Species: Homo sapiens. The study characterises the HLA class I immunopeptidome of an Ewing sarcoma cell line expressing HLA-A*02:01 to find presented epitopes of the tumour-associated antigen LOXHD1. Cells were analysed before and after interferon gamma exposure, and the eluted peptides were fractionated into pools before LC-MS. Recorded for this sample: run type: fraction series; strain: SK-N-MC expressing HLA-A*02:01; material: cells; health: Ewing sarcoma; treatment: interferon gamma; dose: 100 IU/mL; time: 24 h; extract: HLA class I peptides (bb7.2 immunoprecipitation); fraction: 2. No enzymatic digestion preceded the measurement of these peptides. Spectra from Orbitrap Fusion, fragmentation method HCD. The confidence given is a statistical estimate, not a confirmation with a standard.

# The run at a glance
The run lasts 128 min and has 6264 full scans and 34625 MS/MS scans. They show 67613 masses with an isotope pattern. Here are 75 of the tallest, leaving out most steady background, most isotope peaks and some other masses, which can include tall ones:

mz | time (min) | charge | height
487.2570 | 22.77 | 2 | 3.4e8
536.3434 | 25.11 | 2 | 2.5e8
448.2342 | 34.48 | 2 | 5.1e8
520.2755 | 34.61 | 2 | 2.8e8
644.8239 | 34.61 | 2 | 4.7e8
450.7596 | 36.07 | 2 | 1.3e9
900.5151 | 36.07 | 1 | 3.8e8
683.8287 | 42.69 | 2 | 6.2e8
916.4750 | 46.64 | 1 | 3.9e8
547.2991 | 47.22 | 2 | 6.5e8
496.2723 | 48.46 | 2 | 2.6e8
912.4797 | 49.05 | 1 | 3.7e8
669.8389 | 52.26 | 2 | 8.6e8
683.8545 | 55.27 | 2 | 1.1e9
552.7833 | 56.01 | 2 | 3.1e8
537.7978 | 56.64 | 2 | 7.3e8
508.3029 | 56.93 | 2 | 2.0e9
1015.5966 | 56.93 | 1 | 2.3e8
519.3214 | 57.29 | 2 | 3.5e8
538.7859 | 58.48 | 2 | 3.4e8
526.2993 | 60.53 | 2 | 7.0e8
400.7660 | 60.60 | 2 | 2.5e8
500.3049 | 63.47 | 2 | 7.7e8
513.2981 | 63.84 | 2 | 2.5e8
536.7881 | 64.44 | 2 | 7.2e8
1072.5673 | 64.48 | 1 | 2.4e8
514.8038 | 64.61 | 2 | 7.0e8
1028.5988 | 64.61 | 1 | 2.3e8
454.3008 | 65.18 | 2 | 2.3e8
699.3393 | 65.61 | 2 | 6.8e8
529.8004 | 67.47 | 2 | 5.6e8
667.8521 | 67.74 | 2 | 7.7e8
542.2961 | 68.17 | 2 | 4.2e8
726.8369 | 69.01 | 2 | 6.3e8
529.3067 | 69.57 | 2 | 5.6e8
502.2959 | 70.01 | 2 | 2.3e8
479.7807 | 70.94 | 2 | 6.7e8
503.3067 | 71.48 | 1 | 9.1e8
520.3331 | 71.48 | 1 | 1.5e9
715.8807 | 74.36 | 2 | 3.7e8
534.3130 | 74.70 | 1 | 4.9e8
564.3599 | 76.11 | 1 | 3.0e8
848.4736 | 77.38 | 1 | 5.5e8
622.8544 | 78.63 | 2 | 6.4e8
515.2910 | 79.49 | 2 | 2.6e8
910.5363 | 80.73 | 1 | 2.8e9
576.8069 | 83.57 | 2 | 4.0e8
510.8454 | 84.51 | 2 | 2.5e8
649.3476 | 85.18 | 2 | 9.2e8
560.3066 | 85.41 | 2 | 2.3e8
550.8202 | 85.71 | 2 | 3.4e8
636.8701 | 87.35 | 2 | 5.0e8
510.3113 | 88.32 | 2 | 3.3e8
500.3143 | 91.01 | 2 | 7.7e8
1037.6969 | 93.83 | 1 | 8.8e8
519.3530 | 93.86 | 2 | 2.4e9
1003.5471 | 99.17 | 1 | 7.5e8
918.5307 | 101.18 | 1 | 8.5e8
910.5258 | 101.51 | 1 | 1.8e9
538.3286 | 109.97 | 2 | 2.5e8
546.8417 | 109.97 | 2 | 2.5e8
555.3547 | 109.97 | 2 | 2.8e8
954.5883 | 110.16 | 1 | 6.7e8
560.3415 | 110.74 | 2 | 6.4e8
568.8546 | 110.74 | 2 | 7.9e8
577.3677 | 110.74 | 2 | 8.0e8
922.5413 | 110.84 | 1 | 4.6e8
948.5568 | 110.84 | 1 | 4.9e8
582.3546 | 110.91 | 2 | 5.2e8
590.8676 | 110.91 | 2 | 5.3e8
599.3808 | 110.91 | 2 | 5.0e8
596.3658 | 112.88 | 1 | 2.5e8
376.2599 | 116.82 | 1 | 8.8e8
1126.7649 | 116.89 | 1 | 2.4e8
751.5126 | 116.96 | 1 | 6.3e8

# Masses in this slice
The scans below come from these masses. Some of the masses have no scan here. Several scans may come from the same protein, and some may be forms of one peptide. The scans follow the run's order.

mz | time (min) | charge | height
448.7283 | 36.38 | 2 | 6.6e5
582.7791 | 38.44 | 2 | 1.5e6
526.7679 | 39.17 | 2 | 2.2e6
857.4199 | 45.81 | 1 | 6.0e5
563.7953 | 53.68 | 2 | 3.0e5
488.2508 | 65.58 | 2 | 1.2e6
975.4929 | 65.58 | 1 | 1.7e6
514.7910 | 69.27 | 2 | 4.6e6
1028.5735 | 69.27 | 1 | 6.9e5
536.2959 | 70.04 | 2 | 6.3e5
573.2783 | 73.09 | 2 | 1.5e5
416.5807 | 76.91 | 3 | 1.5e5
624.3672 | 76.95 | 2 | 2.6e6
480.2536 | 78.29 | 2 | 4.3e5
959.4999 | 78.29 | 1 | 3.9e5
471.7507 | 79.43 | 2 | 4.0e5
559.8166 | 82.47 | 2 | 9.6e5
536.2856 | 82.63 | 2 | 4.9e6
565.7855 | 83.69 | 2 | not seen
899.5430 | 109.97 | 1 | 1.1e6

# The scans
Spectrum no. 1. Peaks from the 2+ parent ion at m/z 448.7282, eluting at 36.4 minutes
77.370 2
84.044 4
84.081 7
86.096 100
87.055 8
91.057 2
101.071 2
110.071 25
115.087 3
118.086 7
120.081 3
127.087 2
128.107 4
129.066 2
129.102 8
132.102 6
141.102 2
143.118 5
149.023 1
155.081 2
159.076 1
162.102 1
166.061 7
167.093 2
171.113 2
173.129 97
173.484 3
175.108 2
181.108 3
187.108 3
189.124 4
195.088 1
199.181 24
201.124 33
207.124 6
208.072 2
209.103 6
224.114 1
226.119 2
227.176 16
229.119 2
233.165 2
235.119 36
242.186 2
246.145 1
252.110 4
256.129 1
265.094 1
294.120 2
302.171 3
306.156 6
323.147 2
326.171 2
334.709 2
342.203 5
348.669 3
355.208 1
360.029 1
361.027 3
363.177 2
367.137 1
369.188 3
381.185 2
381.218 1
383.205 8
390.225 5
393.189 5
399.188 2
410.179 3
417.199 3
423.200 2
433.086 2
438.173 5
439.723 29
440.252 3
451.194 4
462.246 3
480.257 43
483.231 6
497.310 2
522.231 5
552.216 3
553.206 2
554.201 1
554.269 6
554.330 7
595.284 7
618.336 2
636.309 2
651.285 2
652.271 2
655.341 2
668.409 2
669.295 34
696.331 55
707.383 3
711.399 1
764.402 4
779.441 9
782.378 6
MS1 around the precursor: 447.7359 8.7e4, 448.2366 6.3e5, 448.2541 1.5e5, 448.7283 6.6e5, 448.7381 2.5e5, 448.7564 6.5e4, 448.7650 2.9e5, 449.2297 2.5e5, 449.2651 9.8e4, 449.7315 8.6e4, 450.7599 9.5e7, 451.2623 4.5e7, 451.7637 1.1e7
Proposed sequence: SLTDPHAGV
Estimated confidence: very strong, 99%
Source protein: Cyclin-dependent kinase 13 (CDK13, Q14004)
Peak annotations: [(118.086, "y1"), (175.108, "y2"), (246.145, "y3"), (383.205, "y4"), (480.257, "y5"), (595.284, "y6"), (696.331, "y7"), (348.669, "y7^2"), (201.124, "b2"), (302.171, "b3"), (417.199, "b4"), (399.188, "b4-H2O"), (381.185, "b8-H2O^2"), (173.129, "a2"), (439.723, "parent-H2O^2"), (101.071, "internal AG-CO"), (129.066, "internal AG"), (181.108, "internal HA-CO"), (207.124, "internal PH-CO"), (209.103, "internal HA"), (235.119, "internal PH"), (306.156, "internal PHA"), (363.177, "internal PHAG"), (451.194, "internal TDPH"), (86.096, "Imm-L/I"), (110.071, "Imm-H")]
Likely co-fragmented peptide: ILDAGGHNV (2+, m/z 448.24): b2 227.176, b3 342.203, y3 369.188, y5 483.231, y6 554.269, y7 669.295, y8 782.378

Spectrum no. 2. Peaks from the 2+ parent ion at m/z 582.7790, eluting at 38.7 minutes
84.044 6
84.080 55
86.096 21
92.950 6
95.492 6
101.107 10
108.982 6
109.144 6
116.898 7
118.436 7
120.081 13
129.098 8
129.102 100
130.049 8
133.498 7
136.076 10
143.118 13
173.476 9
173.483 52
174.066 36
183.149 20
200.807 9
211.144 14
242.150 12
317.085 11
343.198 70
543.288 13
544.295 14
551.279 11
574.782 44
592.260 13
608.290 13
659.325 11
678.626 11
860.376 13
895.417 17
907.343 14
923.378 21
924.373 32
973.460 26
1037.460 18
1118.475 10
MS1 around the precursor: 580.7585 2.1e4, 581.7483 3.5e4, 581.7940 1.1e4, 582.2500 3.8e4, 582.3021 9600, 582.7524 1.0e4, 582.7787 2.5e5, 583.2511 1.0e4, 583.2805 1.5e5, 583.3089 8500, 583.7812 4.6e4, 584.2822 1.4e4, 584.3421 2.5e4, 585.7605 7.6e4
Proposed sequence: no confident match

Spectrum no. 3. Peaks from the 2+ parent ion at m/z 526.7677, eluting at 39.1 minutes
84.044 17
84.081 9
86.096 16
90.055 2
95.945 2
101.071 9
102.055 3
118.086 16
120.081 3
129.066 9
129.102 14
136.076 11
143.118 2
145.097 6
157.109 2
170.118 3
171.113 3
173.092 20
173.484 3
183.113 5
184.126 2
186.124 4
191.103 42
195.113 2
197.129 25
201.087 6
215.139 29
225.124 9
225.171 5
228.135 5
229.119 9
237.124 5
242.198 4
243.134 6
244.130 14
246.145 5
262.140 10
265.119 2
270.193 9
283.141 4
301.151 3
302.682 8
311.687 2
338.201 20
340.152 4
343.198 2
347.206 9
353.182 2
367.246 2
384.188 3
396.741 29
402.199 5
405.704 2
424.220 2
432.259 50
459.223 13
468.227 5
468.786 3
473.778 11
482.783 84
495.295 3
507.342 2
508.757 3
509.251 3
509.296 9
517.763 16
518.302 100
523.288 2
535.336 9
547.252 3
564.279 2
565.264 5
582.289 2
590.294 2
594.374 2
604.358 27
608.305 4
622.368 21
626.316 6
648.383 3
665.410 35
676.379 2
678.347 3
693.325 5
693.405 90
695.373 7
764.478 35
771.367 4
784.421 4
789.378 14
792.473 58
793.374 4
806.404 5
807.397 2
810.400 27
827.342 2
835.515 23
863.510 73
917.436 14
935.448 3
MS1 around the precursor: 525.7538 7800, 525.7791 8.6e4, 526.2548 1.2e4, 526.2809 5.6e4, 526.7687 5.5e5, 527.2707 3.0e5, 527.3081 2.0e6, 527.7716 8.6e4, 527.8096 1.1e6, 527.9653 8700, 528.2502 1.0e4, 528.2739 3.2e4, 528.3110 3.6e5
Proposed sequence: EIDGKTYQV
Estimated confidence: moderate, 75%
Source protein: Methionine aminopeptidase 2 (METAP2, P50579), if the peptide is right
Peak annotations: [(118.086, "y1"), (246.145, "y2"), (695.373, "y6"), (810.400, "y7"), (405.704, "y7^2"), (243.134, "b2"), (935.448, "b8"), (468.227, "b8^2"), (228.135, "y2-H2O"), (229.119, "y2-NH3"), (678.347, "y6-NH3"), (793.374, "y7-NH3"), (225.124, "b2-H2O"), (340.152, "b3-H2O"), (626.316, "b6-H2O"), (789.378, "b7-H2O"), (917.436, "b8-H2O"), (459.223, "b8-H2O^2"), (102.055, "a1"), (215.139, "a2"), (517.763, "parent-H2O^2"), (84.044, "Imm-E-H2O"), (84.081, "Imm-K-NH3"), (86.096, "Imm-L/I"), (101.071, "Imm-Q"), (136.076, "Imm-Y")]
Likely co-fragmented peptide: RLPPASAVATA (2+, m/z 527.31): y1 90.055, y2 191.103, y3 262.140, b2 270.193, b3 367.246, b5 535.336, b6 622.368, b7 693.405, y9 784.421, b8 792.473, b9 863.510

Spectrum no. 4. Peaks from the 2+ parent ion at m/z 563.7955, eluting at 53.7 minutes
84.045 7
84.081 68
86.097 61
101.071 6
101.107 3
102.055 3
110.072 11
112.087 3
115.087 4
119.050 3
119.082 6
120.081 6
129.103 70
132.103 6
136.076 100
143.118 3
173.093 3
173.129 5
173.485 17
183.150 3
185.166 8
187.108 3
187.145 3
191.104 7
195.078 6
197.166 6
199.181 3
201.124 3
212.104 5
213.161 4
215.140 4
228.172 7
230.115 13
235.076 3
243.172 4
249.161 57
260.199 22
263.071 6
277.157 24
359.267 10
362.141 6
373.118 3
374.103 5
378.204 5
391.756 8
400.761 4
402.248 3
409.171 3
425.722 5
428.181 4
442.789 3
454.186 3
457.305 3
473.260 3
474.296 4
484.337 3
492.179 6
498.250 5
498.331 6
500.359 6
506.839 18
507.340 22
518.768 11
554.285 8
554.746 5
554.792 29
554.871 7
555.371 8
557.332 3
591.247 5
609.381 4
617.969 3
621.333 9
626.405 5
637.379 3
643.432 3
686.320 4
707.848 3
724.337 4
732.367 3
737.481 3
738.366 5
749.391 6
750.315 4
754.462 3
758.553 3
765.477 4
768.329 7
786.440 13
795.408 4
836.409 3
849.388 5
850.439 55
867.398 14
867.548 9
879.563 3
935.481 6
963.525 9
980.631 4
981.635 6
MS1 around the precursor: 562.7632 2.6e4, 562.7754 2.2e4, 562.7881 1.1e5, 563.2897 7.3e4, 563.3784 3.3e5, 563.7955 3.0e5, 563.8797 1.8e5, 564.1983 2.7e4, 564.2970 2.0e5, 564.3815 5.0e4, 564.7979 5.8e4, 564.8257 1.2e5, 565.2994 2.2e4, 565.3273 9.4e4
Proposed sequence: YLTQM(+15.99)DVKL
Estimated confidence: very strong, 99%
Source protein: Flap endonuclease GEN homolog 1 (GEN1, Q17RS7)
Peak annotations: [(132.103, "y1"), (260.199, "y2"), (359.267, "y3"), (474.296, "y4"), (621.333, "y5"), (749.391, "y6"), (850.439, "y7"), (425.722, "y7^2"), (963.525, "y8"), (277.157, "b2"), (378.204, "b3"), (768.329, "b6"), (867.398, "b7"), (498.250, "b8^2"), (243.172, "y2-NH3"), (557.332, "y5-CH4SO"), (732.367, "y6-NH3"), (786.440, "y7-CH4SO"), (473.260, "y8-H2O^2"), (750.315, "b6-H2O"), (849.388, "b7-H2O"), (249.161, "a2"), (554.792, "parent-H2O^2"), (187.145, "internal LT-CO"), (212.104, "internal TQ-H2O"), (215.140, "internal LT"), (228.172, "internal VK"), (230.115, "internal TQ"), (235.076, "internal M(+15.99)D-CO"), (263.071, "internal M(+15.99)D"), (362.141, "internal M(+15.99)DV"), (492.179, "internal TQM(+15.99)D"), (84.045, "Imm-Q-NH3"), (84.081, "Imm-K-NH3"), (86.097, "Imm-L/I"), (101.071, "Imm-Q"), (101.107, "Imm-K"), (136.076, "Imm-Y")]

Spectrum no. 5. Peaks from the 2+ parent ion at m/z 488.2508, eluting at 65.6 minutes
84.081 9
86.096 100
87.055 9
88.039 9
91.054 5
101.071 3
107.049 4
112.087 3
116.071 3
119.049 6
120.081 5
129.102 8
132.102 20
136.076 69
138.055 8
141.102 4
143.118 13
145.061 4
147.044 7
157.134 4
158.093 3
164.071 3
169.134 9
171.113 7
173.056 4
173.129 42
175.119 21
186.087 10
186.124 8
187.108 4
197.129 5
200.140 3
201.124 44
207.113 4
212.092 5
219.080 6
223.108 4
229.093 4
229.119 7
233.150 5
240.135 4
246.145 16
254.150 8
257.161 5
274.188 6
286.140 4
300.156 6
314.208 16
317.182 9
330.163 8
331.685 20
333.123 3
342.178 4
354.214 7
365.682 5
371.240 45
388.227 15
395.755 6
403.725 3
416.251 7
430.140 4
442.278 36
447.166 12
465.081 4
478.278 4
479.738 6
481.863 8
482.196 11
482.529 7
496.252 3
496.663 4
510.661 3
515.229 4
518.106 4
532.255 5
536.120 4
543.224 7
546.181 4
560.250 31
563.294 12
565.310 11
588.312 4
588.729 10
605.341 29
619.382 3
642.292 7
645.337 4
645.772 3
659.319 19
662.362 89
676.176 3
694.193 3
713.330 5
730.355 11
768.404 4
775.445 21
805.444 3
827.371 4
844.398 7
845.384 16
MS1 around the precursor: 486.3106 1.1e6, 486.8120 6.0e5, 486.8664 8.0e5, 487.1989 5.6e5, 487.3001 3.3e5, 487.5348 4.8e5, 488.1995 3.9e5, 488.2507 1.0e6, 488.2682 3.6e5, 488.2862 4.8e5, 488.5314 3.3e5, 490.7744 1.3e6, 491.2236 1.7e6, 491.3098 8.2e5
Proposed sequence: AM(+15.99)NNIVANL
Estimated confidence: very strong, 99%
Source protein: Tubulin epsilon chain (TUBE1, Q9UJT0)
Peak annotations: [(132.102, "y1"), (246.145, "y2"), (317.182, "y3"), (416.251, "y4"), (219.080, "b2"), (333.123, "b3"), (447.166, "b4"), (560.250, "b5"), (659.319, "b6"), (730.355, "b7"), (844.398, "b8"), (229.119, "y2-NH3"), (300.156, "y3-NH3"), (430.140, "b4-NH3"), (496.252, "b5-CH4SO"), (543.224, "b5-NH3"), (642.292, "b6-NH3"), (713.330, "b7-NH3"), (827.371, "b8-NH3"), (532.255, "a5"), (479.738, "parent-NH3^2"), (342.178, "internal NNI"), (86.096, "Imm-L/I"), (87.055, "Imm-N")]

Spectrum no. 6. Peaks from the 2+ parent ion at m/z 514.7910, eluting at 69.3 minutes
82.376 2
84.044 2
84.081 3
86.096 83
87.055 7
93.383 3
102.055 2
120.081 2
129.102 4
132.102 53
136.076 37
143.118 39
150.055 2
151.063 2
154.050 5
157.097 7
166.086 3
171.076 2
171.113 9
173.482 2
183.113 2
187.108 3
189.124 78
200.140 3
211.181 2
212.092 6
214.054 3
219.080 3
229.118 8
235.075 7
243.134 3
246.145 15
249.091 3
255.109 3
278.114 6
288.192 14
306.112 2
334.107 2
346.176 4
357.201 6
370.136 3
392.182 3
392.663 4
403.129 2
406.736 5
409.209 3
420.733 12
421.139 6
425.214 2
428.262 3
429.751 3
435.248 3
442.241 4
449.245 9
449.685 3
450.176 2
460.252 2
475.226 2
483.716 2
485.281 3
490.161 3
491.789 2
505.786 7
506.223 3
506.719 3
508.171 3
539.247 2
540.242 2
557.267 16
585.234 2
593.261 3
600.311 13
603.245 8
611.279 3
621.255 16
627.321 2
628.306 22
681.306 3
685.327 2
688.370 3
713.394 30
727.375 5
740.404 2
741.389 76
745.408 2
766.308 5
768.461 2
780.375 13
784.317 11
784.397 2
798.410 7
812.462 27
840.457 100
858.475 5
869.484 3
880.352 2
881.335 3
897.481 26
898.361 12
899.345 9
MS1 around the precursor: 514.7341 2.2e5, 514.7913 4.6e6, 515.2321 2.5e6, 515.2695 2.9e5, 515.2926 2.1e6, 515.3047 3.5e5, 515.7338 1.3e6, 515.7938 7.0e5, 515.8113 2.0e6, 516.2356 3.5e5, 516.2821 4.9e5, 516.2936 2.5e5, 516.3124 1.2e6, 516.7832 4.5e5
Proposed sequence: GLDRDALVGL
Estimated confidence: very strong, 99%
Source protein: Flap endonuclease GEN homolog 1 (GEN1, Q17RS7)
Peak annotations: [(132.102, "y1"), (189.124, "y2"), (288.192, "y3"), (858.475, "y8"), (171.113, "b2"), (442.241, "b4"), (557.267, "b5"), (628.306, "b6"), (741.389, "b7"), (840.457, "b8"), (420.733, "b8^2"), (897.481, "b9"), (449.245, "b9^2"), (425.214, "b4-NH3"), (540.242, "b5-NH3"), (611.279, "b6-NH3"), (143.118, "a2"), (600.311, "a6"), (713.394, "a7"), (812.462, "a8"), (869.484, "a9"), (505.786, "parent-H2O^2"), (129.102, "internal VG-CO"), (157.097, "internal VG"), (229.118, "internal LD"), (86.096, "Imm-L/I")]
Likely co-fragmented peptide: SM(+15.99)ADSLYNI (2+, m/z 515.23): b2 235.075, y2 246.145, b3 306.112, y3 409.209, b4 421.139, b5 508.171, b6 621.255, b7 784.317, b8 898.361

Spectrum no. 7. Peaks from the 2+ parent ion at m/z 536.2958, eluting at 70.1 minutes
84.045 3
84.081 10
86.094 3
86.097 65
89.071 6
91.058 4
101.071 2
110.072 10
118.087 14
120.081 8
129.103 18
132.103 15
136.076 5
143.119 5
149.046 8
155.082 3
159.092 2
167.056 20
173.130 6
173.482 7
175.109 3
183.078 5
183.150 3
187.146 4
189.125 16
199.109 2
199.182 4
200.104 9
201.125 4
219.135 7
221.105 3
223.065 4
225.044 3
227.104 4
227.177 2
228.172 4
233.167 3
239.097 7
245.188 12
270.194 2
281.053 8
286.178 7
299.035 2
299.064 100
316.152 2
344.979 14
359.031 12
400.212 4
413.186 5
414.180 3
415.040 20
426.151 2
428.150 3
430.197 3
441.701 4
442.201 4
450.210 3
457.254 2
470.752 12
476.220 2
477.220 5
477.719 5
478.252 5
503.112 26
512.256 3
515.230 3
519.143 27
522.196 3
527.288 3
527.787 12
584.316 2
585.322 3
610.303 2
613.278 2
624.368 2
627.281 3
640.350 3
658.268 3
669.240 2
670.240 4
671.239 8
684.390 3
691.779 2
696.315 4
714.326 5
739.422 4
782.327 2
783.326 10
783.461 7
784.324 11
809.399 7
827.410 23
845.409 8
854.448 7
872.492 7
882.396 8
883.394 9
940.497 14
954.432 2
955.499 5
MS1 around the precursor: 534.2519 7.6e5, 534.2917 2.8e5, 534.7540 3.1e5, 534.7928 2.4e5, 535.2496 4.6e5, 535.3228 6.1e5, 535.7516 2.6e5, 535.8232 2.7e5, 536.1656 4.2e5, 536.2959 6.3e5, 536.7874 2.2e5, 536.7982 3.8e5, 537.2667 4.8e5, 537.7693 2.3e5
Proposed sequence: AQFEHTILL
Estimated confidence: very strong, 99%
Source protein: Methionine aminopeptidase 2 (METAP2, P50579)
Peak annotations: [(132.103, "y1"), (245.188, "y2"), (872.492, "y7"), (200.104, "b2"), (476.220, "b4"), (613.278, "b5"), (714.326, "b6"), (827.410, "b7"), (940.497, "b8"), (470.752, "b8^2"), (227.177, "y2-H2O"), (183.078, "b2-NH3"), (696.315, "b6-H2O"), (809.399, "b7-H2O"), (527.787, "parent-NH3^2"), (414.180, "internal FEH"), (515.230, "internal FEHT"), (84.045, "Imm-E-H2O"), (86.097, "Imm-L/I"), (101.071, "Imm-Q"), (110.072, "Imm-H"), (120.081, "Imm-F")]
Likely co-fragmented peptide: KVPEWVDTV (2+, m/z 536.79): y1 118.087, y2 219.135, b2 228.172, b5 640.350, b6 739.422, y7 845.409, b7 854.448, b8 955.499

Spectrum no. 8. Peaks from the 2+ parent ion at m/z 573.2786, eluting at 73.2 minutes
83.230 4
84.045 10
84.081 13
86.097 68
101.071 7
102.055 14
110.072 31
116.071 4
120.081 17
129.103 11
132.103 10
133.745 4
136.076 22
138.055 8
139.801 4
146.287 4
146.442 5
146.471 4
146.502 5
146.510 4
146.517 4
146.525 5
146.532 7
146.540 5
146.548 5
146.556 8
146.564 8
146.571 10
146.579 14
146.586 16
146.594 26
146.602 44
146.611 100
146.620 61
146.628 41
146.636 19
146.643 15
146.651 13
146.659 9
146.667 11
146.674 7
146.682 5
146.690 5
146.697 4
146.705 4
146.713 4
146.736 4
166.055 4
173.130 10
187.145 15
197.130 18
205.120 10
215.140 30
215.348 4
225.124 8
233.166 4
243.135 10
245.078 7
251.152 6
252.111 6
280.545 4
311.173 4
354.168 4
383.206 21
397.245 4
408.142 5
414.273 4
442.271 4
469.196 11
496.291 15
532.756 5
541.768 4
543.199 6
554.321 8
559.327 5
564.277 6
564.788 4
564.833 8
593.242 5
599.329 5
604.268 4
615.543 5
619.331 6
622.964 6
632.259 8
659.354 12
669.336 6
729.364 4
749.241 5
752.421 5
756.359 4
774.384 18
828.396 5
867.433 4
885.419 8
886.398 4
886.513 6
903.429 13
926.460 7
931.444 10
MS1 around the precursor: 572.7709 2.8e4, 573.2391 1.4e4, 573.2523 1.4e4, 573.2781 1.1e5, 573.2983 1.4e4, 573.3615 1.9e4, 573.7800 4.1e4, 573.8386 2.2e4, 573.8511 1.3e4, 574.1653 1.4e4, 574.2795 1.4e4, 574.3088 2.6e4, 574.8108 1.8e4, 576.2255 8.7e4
Proposed sequence: ELEDYIHNI
Estimated confidence: very strong, 99%
Source protein: Transcription initiation factor TFIID subunit 3 (TAF3, Q5VWG9)
Peak annotations: [(132.103, "y1"), (383.206, "y3"), (496.291, "y4"), (659.354, "y5"), (774.384, "y6"), (903.429, "y7"), (243.135, "b2"), (885.419, "y7-H2O"), (886.398, "y7-NH3"), (225.124, "b2-H2O"), (354.168, "b3-H2O"), (469.196, "b4-H2O"), (632.259, "b5-H2O"), (102.055, "a1"), (215.140, "a2"), (564.277, "parent-H2O^2"), (408.142, "internal EDY"), (84.045, "Imm-E-H2O"), (86.097, "Imm-L/I"), (110.072, "Imm-H"), (136.076, "Imm-Y")]

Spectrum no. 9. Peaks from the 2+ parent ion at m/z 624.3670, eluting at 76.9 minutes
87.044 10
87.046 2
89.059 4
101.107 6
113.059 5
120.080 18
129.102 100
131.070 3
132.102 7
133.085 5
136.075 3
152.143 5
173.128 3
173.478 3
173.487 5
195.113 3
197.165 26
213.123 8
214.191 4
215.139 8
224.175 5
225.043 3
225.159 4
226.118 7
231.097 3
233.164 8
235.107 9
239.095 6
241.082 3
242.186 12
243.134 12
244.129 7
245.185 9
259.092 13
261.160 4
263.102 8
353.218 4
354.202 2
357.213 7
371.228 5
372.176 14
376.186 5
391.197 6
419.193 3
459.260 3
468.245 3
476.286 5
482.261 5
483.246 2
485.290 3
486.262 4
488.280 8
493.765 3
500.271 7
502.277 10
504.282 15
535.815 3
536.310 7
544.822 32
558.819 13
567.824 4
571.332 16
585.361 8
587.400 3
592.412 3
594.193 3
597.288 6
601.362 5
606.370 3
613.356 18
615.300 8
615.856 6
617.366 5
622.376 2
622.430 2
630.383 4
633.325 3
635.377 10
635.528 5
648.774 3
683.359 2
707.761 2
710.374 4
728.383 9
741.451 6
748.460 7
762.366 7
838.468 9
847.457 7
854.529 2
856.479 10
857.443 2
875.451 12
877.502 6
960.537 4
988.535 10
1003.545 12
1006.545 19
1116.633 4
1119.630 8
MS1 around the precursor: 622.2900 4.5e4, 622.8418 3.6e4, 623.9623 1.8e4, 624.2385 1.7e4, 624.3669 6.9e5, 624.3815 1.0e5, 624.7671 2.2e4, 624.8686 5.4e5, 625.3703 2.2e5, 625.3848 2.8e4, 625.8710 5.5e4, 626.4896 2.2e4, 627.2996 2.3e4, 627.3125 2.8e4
Proposed sequence: KIEEIKDFLL
Estimated confidence: very strong, 99%
Source protein: Large ribosomal subunit protein eL38 (RPL38, P63173)
Peak annotations: [(132.102, "y1"), (245.185, "y2"), (635.377, "y5"), (748.460, "y6"), (877.502, "y7"), (1006.545, "y8"), (1119.630, "y9"), (242.186, "b2"), (371.228, "b3"), (500.271, "b4"), (613.356, "b5"), (741.451, "b6"), (856.479, "b7"), (1003.545, "b8"), (502.277, "b8^2"), (1116.633, "b9"), (558.819, "b9^2"), (617.366, "y5-H2O"), (988.535, "y8-H2O"), (224.175, "b2-H2O"), (225.159, "b2-NH3"), (353.218, "b3-H2O"), (354.202, "b3-NH3"), (482.261, "b4-H2O"), (483.246, "b4-NH3"), (838.468, "b7-H2O"), (493.765, "b8-NH3^2"), (101.107, "a1"), (214.191, "a2"), (585.361, "a5"), (615.856, "parent-NH3^2"), (357.213, "internal IKD"), (372.176, "internal IEE"), (376.186, "internal DFL"), (391.197, "internal KDF"), (504.282, "internal IKDF"), (120.080, "Imm-F")]

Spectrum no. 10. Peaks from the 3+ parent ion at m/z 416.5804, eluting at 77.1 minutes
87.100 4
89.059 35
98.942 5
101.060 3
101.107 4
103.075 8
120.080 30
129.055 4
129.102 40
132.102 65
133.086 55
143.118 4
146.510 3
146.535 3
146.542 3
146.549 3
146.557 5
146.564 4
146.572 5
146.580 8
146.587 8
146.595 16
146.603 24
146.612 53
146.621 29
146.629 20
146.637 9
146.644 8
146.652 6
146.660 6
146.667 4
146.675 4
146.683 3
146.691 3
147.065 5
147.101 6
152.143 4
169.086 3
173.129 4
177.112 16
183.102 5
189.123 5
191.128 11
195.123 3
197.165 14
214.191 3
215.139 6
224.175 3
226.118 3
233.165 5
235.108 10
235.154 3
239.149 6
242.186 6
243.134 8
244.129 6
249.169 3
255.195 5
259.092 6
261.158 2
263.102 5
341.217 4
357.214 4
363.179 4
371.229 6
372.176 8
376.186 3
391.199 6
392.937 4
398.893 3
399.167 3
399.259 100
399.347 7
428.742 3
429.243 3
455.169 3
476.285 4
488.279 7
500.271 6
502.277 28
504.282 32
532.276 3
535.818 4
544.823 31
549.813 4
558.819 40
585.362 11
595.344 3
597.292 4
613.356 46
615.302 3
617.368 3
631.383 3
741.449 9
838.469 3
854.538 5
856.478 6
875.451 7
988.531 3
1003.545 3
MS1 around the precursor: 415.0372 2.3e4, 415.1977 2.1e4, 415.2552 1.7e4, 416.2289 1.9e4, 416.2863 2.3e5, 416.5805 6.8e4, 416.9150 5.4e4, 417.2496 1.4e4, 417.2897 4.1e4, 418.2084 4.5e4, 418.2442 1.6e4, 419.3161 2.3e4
Same neutral mass as scan 9, in a different charge state and at about the same time. Shared peaks include scan 9's b4, b5, b6, b7, b8, b8^2, b9^2 and y1.
Proposed sequence: KIEEIKDFLL
Estimated confidence: very strong, 99%
Source protein: Large ribosomal subunit protein eL38 (RPL38, P63173)
Peak annotations: [(132.102, "y1"), (242.186, "b2"), (371.229, "b3"), (500.271, "b4"), (613.356, "b5"), (741.449, "b6"), (856.478, "b7"), (428.742, "b7^2"), (1003.545, "b8"), (502.277, "b8^2"), (558.819, "b9^2"), (617.368, "y5-H2O"), (988.531, "y8-H2O"), (224.175, "b2-H2O"), (177.112, "b3-H2O^2"), (595.344, "b5-H2O"), (838.469, "b7-H2O"), (549.813, "b9-H2O^2"), (101.107, "a1"), (214.191, "a2"), (585.362, "a5"), (357.214, "internal IKD"), (372.176, "internal IEE"), (376.186, "internal DFL"), (391.199, "internal KDF"), (504.282, "internal IKDF"), (120.080, "Imm-F"), (429.243, "b7^2 13C")]

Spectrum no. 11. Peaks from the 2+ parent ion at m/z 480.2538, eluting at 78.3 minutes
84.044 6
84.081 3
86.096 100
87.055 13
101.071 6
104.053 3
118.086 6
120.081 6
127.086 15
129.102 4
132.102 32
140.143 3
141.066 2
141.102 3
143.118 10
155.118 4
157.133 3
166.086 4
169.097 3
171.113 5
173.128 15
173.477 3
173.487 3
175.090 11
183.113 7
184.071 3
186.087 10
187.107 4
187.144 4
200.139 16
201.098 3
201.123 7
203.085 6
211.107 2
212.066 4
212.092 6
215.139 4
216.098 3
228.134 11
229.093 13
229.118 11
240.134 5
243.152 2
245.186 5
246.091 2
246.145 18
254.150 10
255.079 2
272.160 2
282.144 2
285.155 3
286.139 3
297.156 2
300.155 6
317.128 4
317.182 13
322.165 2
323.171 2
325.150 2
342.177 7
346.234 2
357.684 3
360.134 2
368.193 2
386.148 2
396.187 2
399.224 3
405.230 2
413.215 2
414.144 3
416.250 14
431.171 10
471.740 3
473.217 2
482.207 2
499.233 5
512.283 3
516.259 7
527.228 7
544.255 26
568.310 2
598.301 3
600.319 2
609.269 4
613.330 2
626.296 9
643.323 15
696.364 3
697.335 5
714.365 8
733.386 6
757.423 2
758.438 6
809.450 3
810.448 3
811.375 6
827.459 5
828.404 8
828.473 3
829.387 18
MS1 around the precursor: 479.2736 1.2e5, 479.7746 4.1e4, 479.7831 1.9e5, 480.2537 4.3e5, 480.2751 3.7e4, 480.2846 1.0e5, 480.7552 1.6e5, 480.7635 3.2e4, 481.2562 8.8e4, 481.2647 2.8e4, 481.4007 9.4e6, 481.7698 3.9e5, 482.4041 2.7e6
Relative to scan 5, this peptide measures about 15.99 Da lighter. Shared peaks include scan 5's y1, y2, y3 and y4. Moved by the same mass: scan 5's b2 to 203.085, b3 to 317.128, b4 to 431.171, b5 to 544.255, b6 to 643.323.
Proposed sequence: AMNNIVANL
Estimated confidence: very strong, 99%
Source protein: Tubulin epsilon chain (TUBE1, Q9UJT0)
Peak annotations: [(132.102, "y1"), (246.145, "y2"), (317.182, "y3"), (416.250, "y4"), (757.423, "y7"), (203.085, "b2"), (317.128, "b3"), (431.171, "b4"), (544.255, "b5"), (643.323, "b6"), (714.365, "b7"), (828.404, "b8"), (228.134, "y2-H2O"), (229.118, "y2-NH3"), (300.155, "y3-NH3"), (399.224, "y4-NH3"), (414.144, "b4-NH3"), (527.228, "b5-NH3"), (626.296, "b6-NH3"), (697.335, "b7-NH3"), (811.375, "b8-NH3"), (175.090, "a2"), (516.259, "a5"), (471.740, "parent-NH3^2"), (143.118, "internal VA-CO"), (171.113, "internal VA"), (186.087, "internal AN"), (201.098, "internal NN-CO"), (229.093, "internal NN"), (246.091, "internal MN"), (285.155, "internal VAN"), (342.177, "internal NNI"), (360.134, "internal MNN"), (473.217, "internal MNNI"), (86.096, "Imm-L/I"), (87.055, "Imm-N"), (104.053, "Imm-M")]

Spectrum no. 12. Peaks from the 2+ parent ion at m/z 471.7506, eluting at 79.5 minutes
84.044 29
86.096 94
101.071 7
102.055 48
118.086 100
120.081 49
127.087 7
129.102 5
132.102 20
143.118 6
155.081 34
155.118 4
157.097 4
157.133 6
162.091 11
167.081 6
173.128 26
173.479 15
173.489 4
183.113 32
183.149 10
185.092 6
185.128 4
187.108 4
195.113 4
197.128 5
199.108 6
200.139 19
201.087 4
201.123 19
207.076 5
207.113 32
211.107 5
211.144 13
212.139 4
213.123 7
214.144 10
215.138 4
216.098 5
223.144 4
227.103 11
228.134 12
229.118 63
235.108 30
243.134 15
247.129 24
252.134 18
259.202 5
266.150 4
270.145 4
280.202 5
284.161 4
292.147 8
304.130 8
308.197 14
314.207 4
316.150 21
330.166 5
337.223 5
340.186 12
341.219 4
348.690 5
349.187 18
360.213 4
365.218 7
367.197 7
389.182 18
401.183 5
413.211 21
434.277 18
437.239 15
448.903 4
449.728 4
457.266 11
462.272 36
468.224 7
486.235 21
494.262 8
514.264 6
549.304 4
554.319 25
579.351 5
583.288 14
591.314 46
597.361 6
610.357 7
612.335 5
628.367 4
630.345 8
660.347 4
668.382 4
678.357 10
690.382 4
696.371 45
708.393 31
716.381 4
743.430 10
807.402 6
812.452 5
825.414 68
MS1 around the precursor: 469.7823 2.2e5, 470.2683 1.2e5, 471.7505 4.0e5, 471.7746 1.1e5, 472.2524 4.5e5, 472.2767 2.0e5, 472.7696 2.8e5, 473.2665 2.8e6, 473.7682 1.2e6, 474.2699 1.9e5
Proposed sequence: FSPGPPLEV
Estimated confidence: very strong, 98%
Source protein: Cyclin-dependent kinase 13 (CDK13, Q14004)
Peak annotations: [(118.086, "y1"), (247.129, "y2"), (360.213, "y3"), (457.266, "y4"), (554.319, "y5"), (708.393, "y7"), (235.108, "b2"), (389.182, "b4"), (486.235, "b5"), (583.288, "b6"), (696.371, "b7"), (825.414, "b8"), (229.118, "y2-H2O"), (690.382, "y7-H2O"), (468.224, "b5-H2O"), (678.357, "b7-H2O"), (807.402, "b8-H2O"), (207.113, "a2"), (127.087, "internal PG-CO"), (155.081, "internal PG"), (157.097, "internal SP-CO"), (167.081, "internal SP-H2O"), (183.149, "internal PL-CO"), (185.092, "internal SP"), (195.113, "internal PP"), (211.144, "internal PL"), (215.138, "internal LE-CO"), (243.134, "internal LE"), (252.134, "internal PGP"), (308.197, "internal PPL"), (340.186, "internal PLE"), (349.187, "internal PGPP"), (365.218, "internal GPPL"), (437.239, "internal PPLE"), (462.272, "internal PGPPL"), (591.314, "internal PGPPLE"), (84.044, "Imm-E-H2O"), (86.096, "Imm-L/I"), (102.055, "Imm-E"), (120.081, "Imm-F")]

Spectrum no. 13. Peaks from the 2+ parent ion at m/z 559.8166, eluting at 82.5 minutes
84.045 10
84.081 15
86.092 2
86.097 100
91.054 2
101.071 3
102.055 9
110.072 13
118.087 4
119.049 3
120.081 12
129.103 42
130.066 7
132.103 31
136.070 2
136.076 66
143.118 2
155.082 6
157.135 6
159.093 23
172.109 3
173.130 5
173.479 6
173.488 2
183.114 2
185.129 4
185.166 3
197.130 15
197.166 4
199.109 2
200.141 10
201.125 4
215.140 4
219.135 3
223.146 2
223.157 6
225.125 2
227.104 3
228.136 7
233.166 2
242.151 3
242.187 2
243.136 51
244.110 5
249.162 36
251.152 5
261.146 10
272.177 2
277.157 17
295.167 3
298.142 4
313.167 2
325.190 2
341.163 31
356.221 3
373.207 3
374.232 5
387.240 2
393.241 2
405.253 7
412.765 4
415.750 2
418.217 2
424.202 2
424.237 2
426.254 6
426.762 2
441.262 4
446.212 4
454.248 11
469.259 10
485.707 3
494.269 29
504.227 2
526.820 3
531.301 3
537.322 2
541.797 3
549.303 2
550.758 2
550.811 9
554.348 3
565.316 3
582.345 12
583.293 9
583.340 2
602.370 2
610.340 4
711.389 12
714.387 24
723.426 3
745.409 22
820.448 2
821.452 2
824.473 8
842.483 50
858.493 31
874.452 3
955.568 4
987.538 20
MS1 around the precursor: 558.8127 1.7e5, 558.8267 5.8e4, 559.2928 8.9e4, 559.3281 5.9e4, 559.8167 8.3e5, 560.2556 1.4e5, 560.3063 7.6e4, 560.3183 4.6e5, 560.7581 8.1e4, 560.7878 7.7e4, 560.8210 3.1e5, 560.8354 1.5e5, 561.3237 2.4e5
Proposed sequence: YLKPGWIEL
Estimated confidence: very strong, 99%
Source protein: Methylcytosine dioxygenase TET2 (TET2, Q6N021)
Peak annotations: [(132.103, "y1"), (261.146, "y2"), (374.232, "y3"), (714.387, "y6"), (842.483, "y7"), (955.568, "y8"), (277.157, "b2"), (405.253, "b3"), (745.409, "b6"), (373.207, "b6^2"), (858.493, "b7"), (987.538, "b8"), (494.269, "b8^2"), (243.136, "y2-H2O"), (356.221, "y3-H2O"), (824.473, "y7-H2O"), (387.240, "b3-H2O"), (249.162, "a2"), (550.811, "parent-H2O^2"), (155.082, "internal PG"), (242.187, "internal LK"), (244.110, "internal GW"), (341.163, "internal PGW"), (454.248, "internal PGWI"), (469.259, "internal KPGW"), (583.293, "internal PGWIE"), (84.045, "Imm-E-H2O"), (84.081, "Imm-K-NH3"), (86.097, "Imm-L/I"), (102.055, "Imm-E"), (136.076, "Imm-Y"), (159.093, "Imm-W")]

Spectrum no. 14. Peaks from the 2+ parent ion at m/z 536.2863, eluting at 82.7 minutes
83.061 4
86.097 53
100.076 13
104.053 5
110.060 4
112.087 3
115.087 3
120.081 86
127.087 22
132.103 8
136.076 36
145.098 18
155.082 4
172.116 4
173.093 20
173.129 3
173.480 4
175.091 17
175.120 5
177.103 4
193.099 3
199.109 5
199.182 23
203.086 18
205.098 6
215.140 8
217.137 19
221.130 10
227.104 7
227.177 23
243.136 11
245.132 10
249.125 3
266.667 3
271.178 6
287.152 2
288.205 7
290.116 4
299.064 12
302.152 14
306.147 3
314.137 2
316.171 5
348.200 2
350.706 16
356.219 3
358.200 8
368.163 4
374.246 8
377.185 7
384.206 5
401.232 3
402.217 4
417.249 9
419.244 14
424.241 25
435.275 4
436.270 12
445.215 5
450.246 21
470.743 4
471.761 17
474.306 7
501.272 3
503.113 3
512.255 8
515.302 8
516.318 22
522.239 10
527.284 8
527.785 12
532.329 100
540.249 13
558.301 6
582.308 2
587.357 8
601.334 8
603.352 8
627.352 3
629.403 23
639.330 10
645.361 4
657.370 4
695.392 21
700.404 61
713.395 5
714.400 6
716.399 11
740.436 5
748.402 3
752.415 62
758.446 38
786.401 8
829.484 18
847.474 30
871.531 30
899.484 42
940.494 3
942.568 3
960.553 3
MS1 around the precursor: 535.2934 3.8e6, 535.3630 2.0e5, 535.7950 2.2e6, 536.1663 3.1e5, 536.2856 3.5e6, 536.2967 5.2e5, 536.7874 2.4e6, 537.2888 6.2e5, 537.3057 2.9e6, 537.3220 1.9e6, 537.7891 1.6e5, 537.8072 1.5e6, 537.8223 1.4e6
Proposed sequence: ATFGYPFRL
Estimated confidence: very strong, 99%
Source protein: Synaptophysin-like protein 1 (SYPL1, Q16563)
Peak annotations: [(132.103, "y1"), (288.205, "y2"), (435.275, "y3"), (532.329, "y4"), (266.667, "y4^2"), (695.392, "y5"), (348.200, "y5^2"), (752.415, "y6"), (899.484, "y7"), (450.246, "y7^2"), (173.093, "b2"), (377.185, "b4"), (540.249, "b5"), (470.743, "b8^2"), (271.178, "y2-NH3"), (515.302, "y4-NH3"), (155.082, "b2-H2O"), (302.152, "b3-H2O"), (522.239, "b5-H2O"), (145.098, "a2"), (512.255, "a5"), (527.284, "parent-H2O^2"), (177.103, "internal FG-CO"), (205.098, "internal FG"), (217.137, "internal PF-CO"), (221.130, "internal TF-CO"), (245.132, "internal PF"), (249.125, "internal TF"), (306.147, "internal TFG"), (368.163, "internal FGY"), (401.232, "internal PFR"), (86.097, "Imm-L/I"), (112.087, "Imm-R-NH3"), (120.081, "Imm-F"), (136.076, "Imm-Y")]

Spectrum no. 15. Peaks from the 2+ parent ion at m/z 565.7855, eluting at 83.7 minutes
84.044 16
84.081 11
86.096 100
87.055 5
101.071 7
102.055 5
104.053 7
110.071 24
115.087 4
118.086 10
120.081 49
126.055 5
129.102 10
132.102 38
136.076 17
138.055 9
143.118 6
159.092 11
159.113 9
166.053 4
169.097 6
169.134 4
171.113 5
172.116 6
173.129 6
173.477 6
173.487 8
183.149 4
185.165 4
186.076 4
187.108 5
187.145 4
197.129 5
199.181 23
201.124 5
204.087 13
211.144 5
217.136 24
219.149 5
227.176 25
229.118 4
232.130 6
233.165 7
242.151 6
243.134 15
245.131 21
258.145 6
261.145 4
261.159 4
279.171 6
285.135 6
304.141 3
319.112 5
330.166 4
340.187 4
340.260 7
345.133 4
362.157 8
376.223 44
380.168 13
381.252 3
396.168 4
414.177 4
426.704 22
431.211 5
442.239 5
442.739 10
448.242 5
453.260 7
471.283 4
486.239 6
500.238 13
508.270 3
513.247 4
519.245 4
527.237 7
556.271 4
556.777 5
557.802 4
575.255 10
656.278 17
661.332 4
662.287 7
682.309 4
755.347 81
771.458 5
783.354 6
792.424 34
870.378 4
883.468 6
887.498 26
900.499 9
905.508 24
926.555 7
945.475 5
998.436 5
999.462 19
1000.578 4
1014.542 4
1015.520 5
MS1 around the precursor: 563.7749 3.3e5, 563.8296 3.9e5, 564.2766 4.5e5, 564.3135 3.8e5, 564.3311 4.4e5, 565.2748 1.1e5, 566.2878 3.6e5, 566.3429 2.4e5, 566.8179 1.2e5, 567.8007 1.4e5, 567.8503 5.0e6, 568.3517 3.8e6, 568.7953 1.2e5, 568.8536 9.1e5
Proposed sequence: NQHFEVPFI
Estimated confidence: very strong, 99%
Source protein: Transcription elongation factor SPT6 (SUPT6H, Q7KZ85)
Peak annotations: [(132.102, "y1"), (279.171, "y2"), (376.223, "y3"), (380.168, "b3"), (527.237, "b4"), (656.278, "b5"), (755.347, "b6"), (426.704, "b7^2"), (999.462, "b8"), (500.238, "b8^2"), (261.159, "y2-H2O"), (362.157, "b3-H2O"), (87.055, "a1"), (556.777, "parent-H2O^2"), (169.134, "internal VP-CO"), (197.129, "internal VP"), (201.124, "internal EV-CO"), (229.118, "internal EV"), (285.135, "internal HF"), (396.168, "internal HFE-H2O"), (414.177, "internal HFE"), (513.247, "internal HFEV"), (84.044, "Imm-E-H2O"), (86.096, "Imm-L/I"), (101.071, "Imm-Q"), (102.055, "Imm-E"), (110.071, "Imm-H"), (120.081, "Imm-F")]
Likely co-fragmented peptide: MLWKLVENV (2+, m/z 566.32): y1 118.086, y2 232.130, b2 245.131, b3 431.211, b6 771.458, y7 887.498, b7 900.499, y8 1000.578, b8 1014.542

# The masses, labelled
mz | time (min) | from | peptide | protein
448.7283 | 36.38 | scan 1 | SLTDPHAGV | CDK13
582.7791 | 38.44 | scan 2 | no label | -
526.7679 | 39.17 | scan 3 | EIDGKTYQV (uncertain) | METAP2, if the peptide is right
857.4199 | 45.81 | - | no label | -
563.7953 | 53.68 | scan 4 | YLTQM(+15.99)DVKL | GEN1
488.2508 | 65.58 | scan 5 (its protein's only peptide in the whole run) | AM(+15.99)NNIVANL | TUBE1 (rests on one peptide)
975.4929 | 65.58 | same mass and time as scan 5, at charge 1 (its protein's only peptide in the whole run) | AM(+15.99)NNIVANL | TUBE1 (rests on one peptide)
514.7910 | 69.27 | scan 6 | GLDRDALVGL | GEN1
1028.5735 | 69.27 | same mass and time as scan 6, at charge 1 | GLDRDALVGL | GEN1
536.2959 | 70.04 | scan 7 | AQFEHTILL | METAP2
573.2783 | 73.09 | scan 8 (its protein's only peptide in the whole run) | ELEDYIHNI | TAF3 (rests on one peptide)
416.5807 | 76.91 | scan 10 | KIEEIKDFLL | RPL38
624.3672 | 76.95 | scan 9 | KIEEIKDFLL | RPL38
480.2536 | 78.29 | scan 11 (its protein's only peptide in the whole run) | AMNNIVANL | TUBE1 (rests on one peptide)
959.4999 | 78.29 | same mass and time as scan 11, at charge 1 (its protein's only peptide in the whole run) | AMNNIVANL | TUBE1 (rests on one peptide)
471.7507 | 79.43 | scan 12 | FSPGPPLEV | CDK13
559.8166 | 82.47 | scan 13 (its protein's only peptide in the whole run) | YLKPGWIEL | TET2 (rests on one peptide)
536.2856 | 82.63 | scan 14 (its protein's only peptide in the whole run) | ATFGYPFRL | SYPL1 (rests on one peptide)
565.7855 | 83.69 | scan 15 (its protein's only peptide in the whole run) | NQHFEVPFI | SUPT6H (rests on one peptide)
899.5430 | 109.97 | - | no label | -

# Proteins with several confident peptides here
- Scans 1 and 12: 2 peptides of Cyclin-dependent kinase 13 (CDK13, Q14004). These scans cover residues 81-89 and 1290-1298 of its 1512 residues.
- Scans 4 and 6: 2 peptides of Flap endonuclease GEN homolog 1 (GEN1, Q17RS7). These scans cover residues 62-70 and 192-201 of its 908 residues.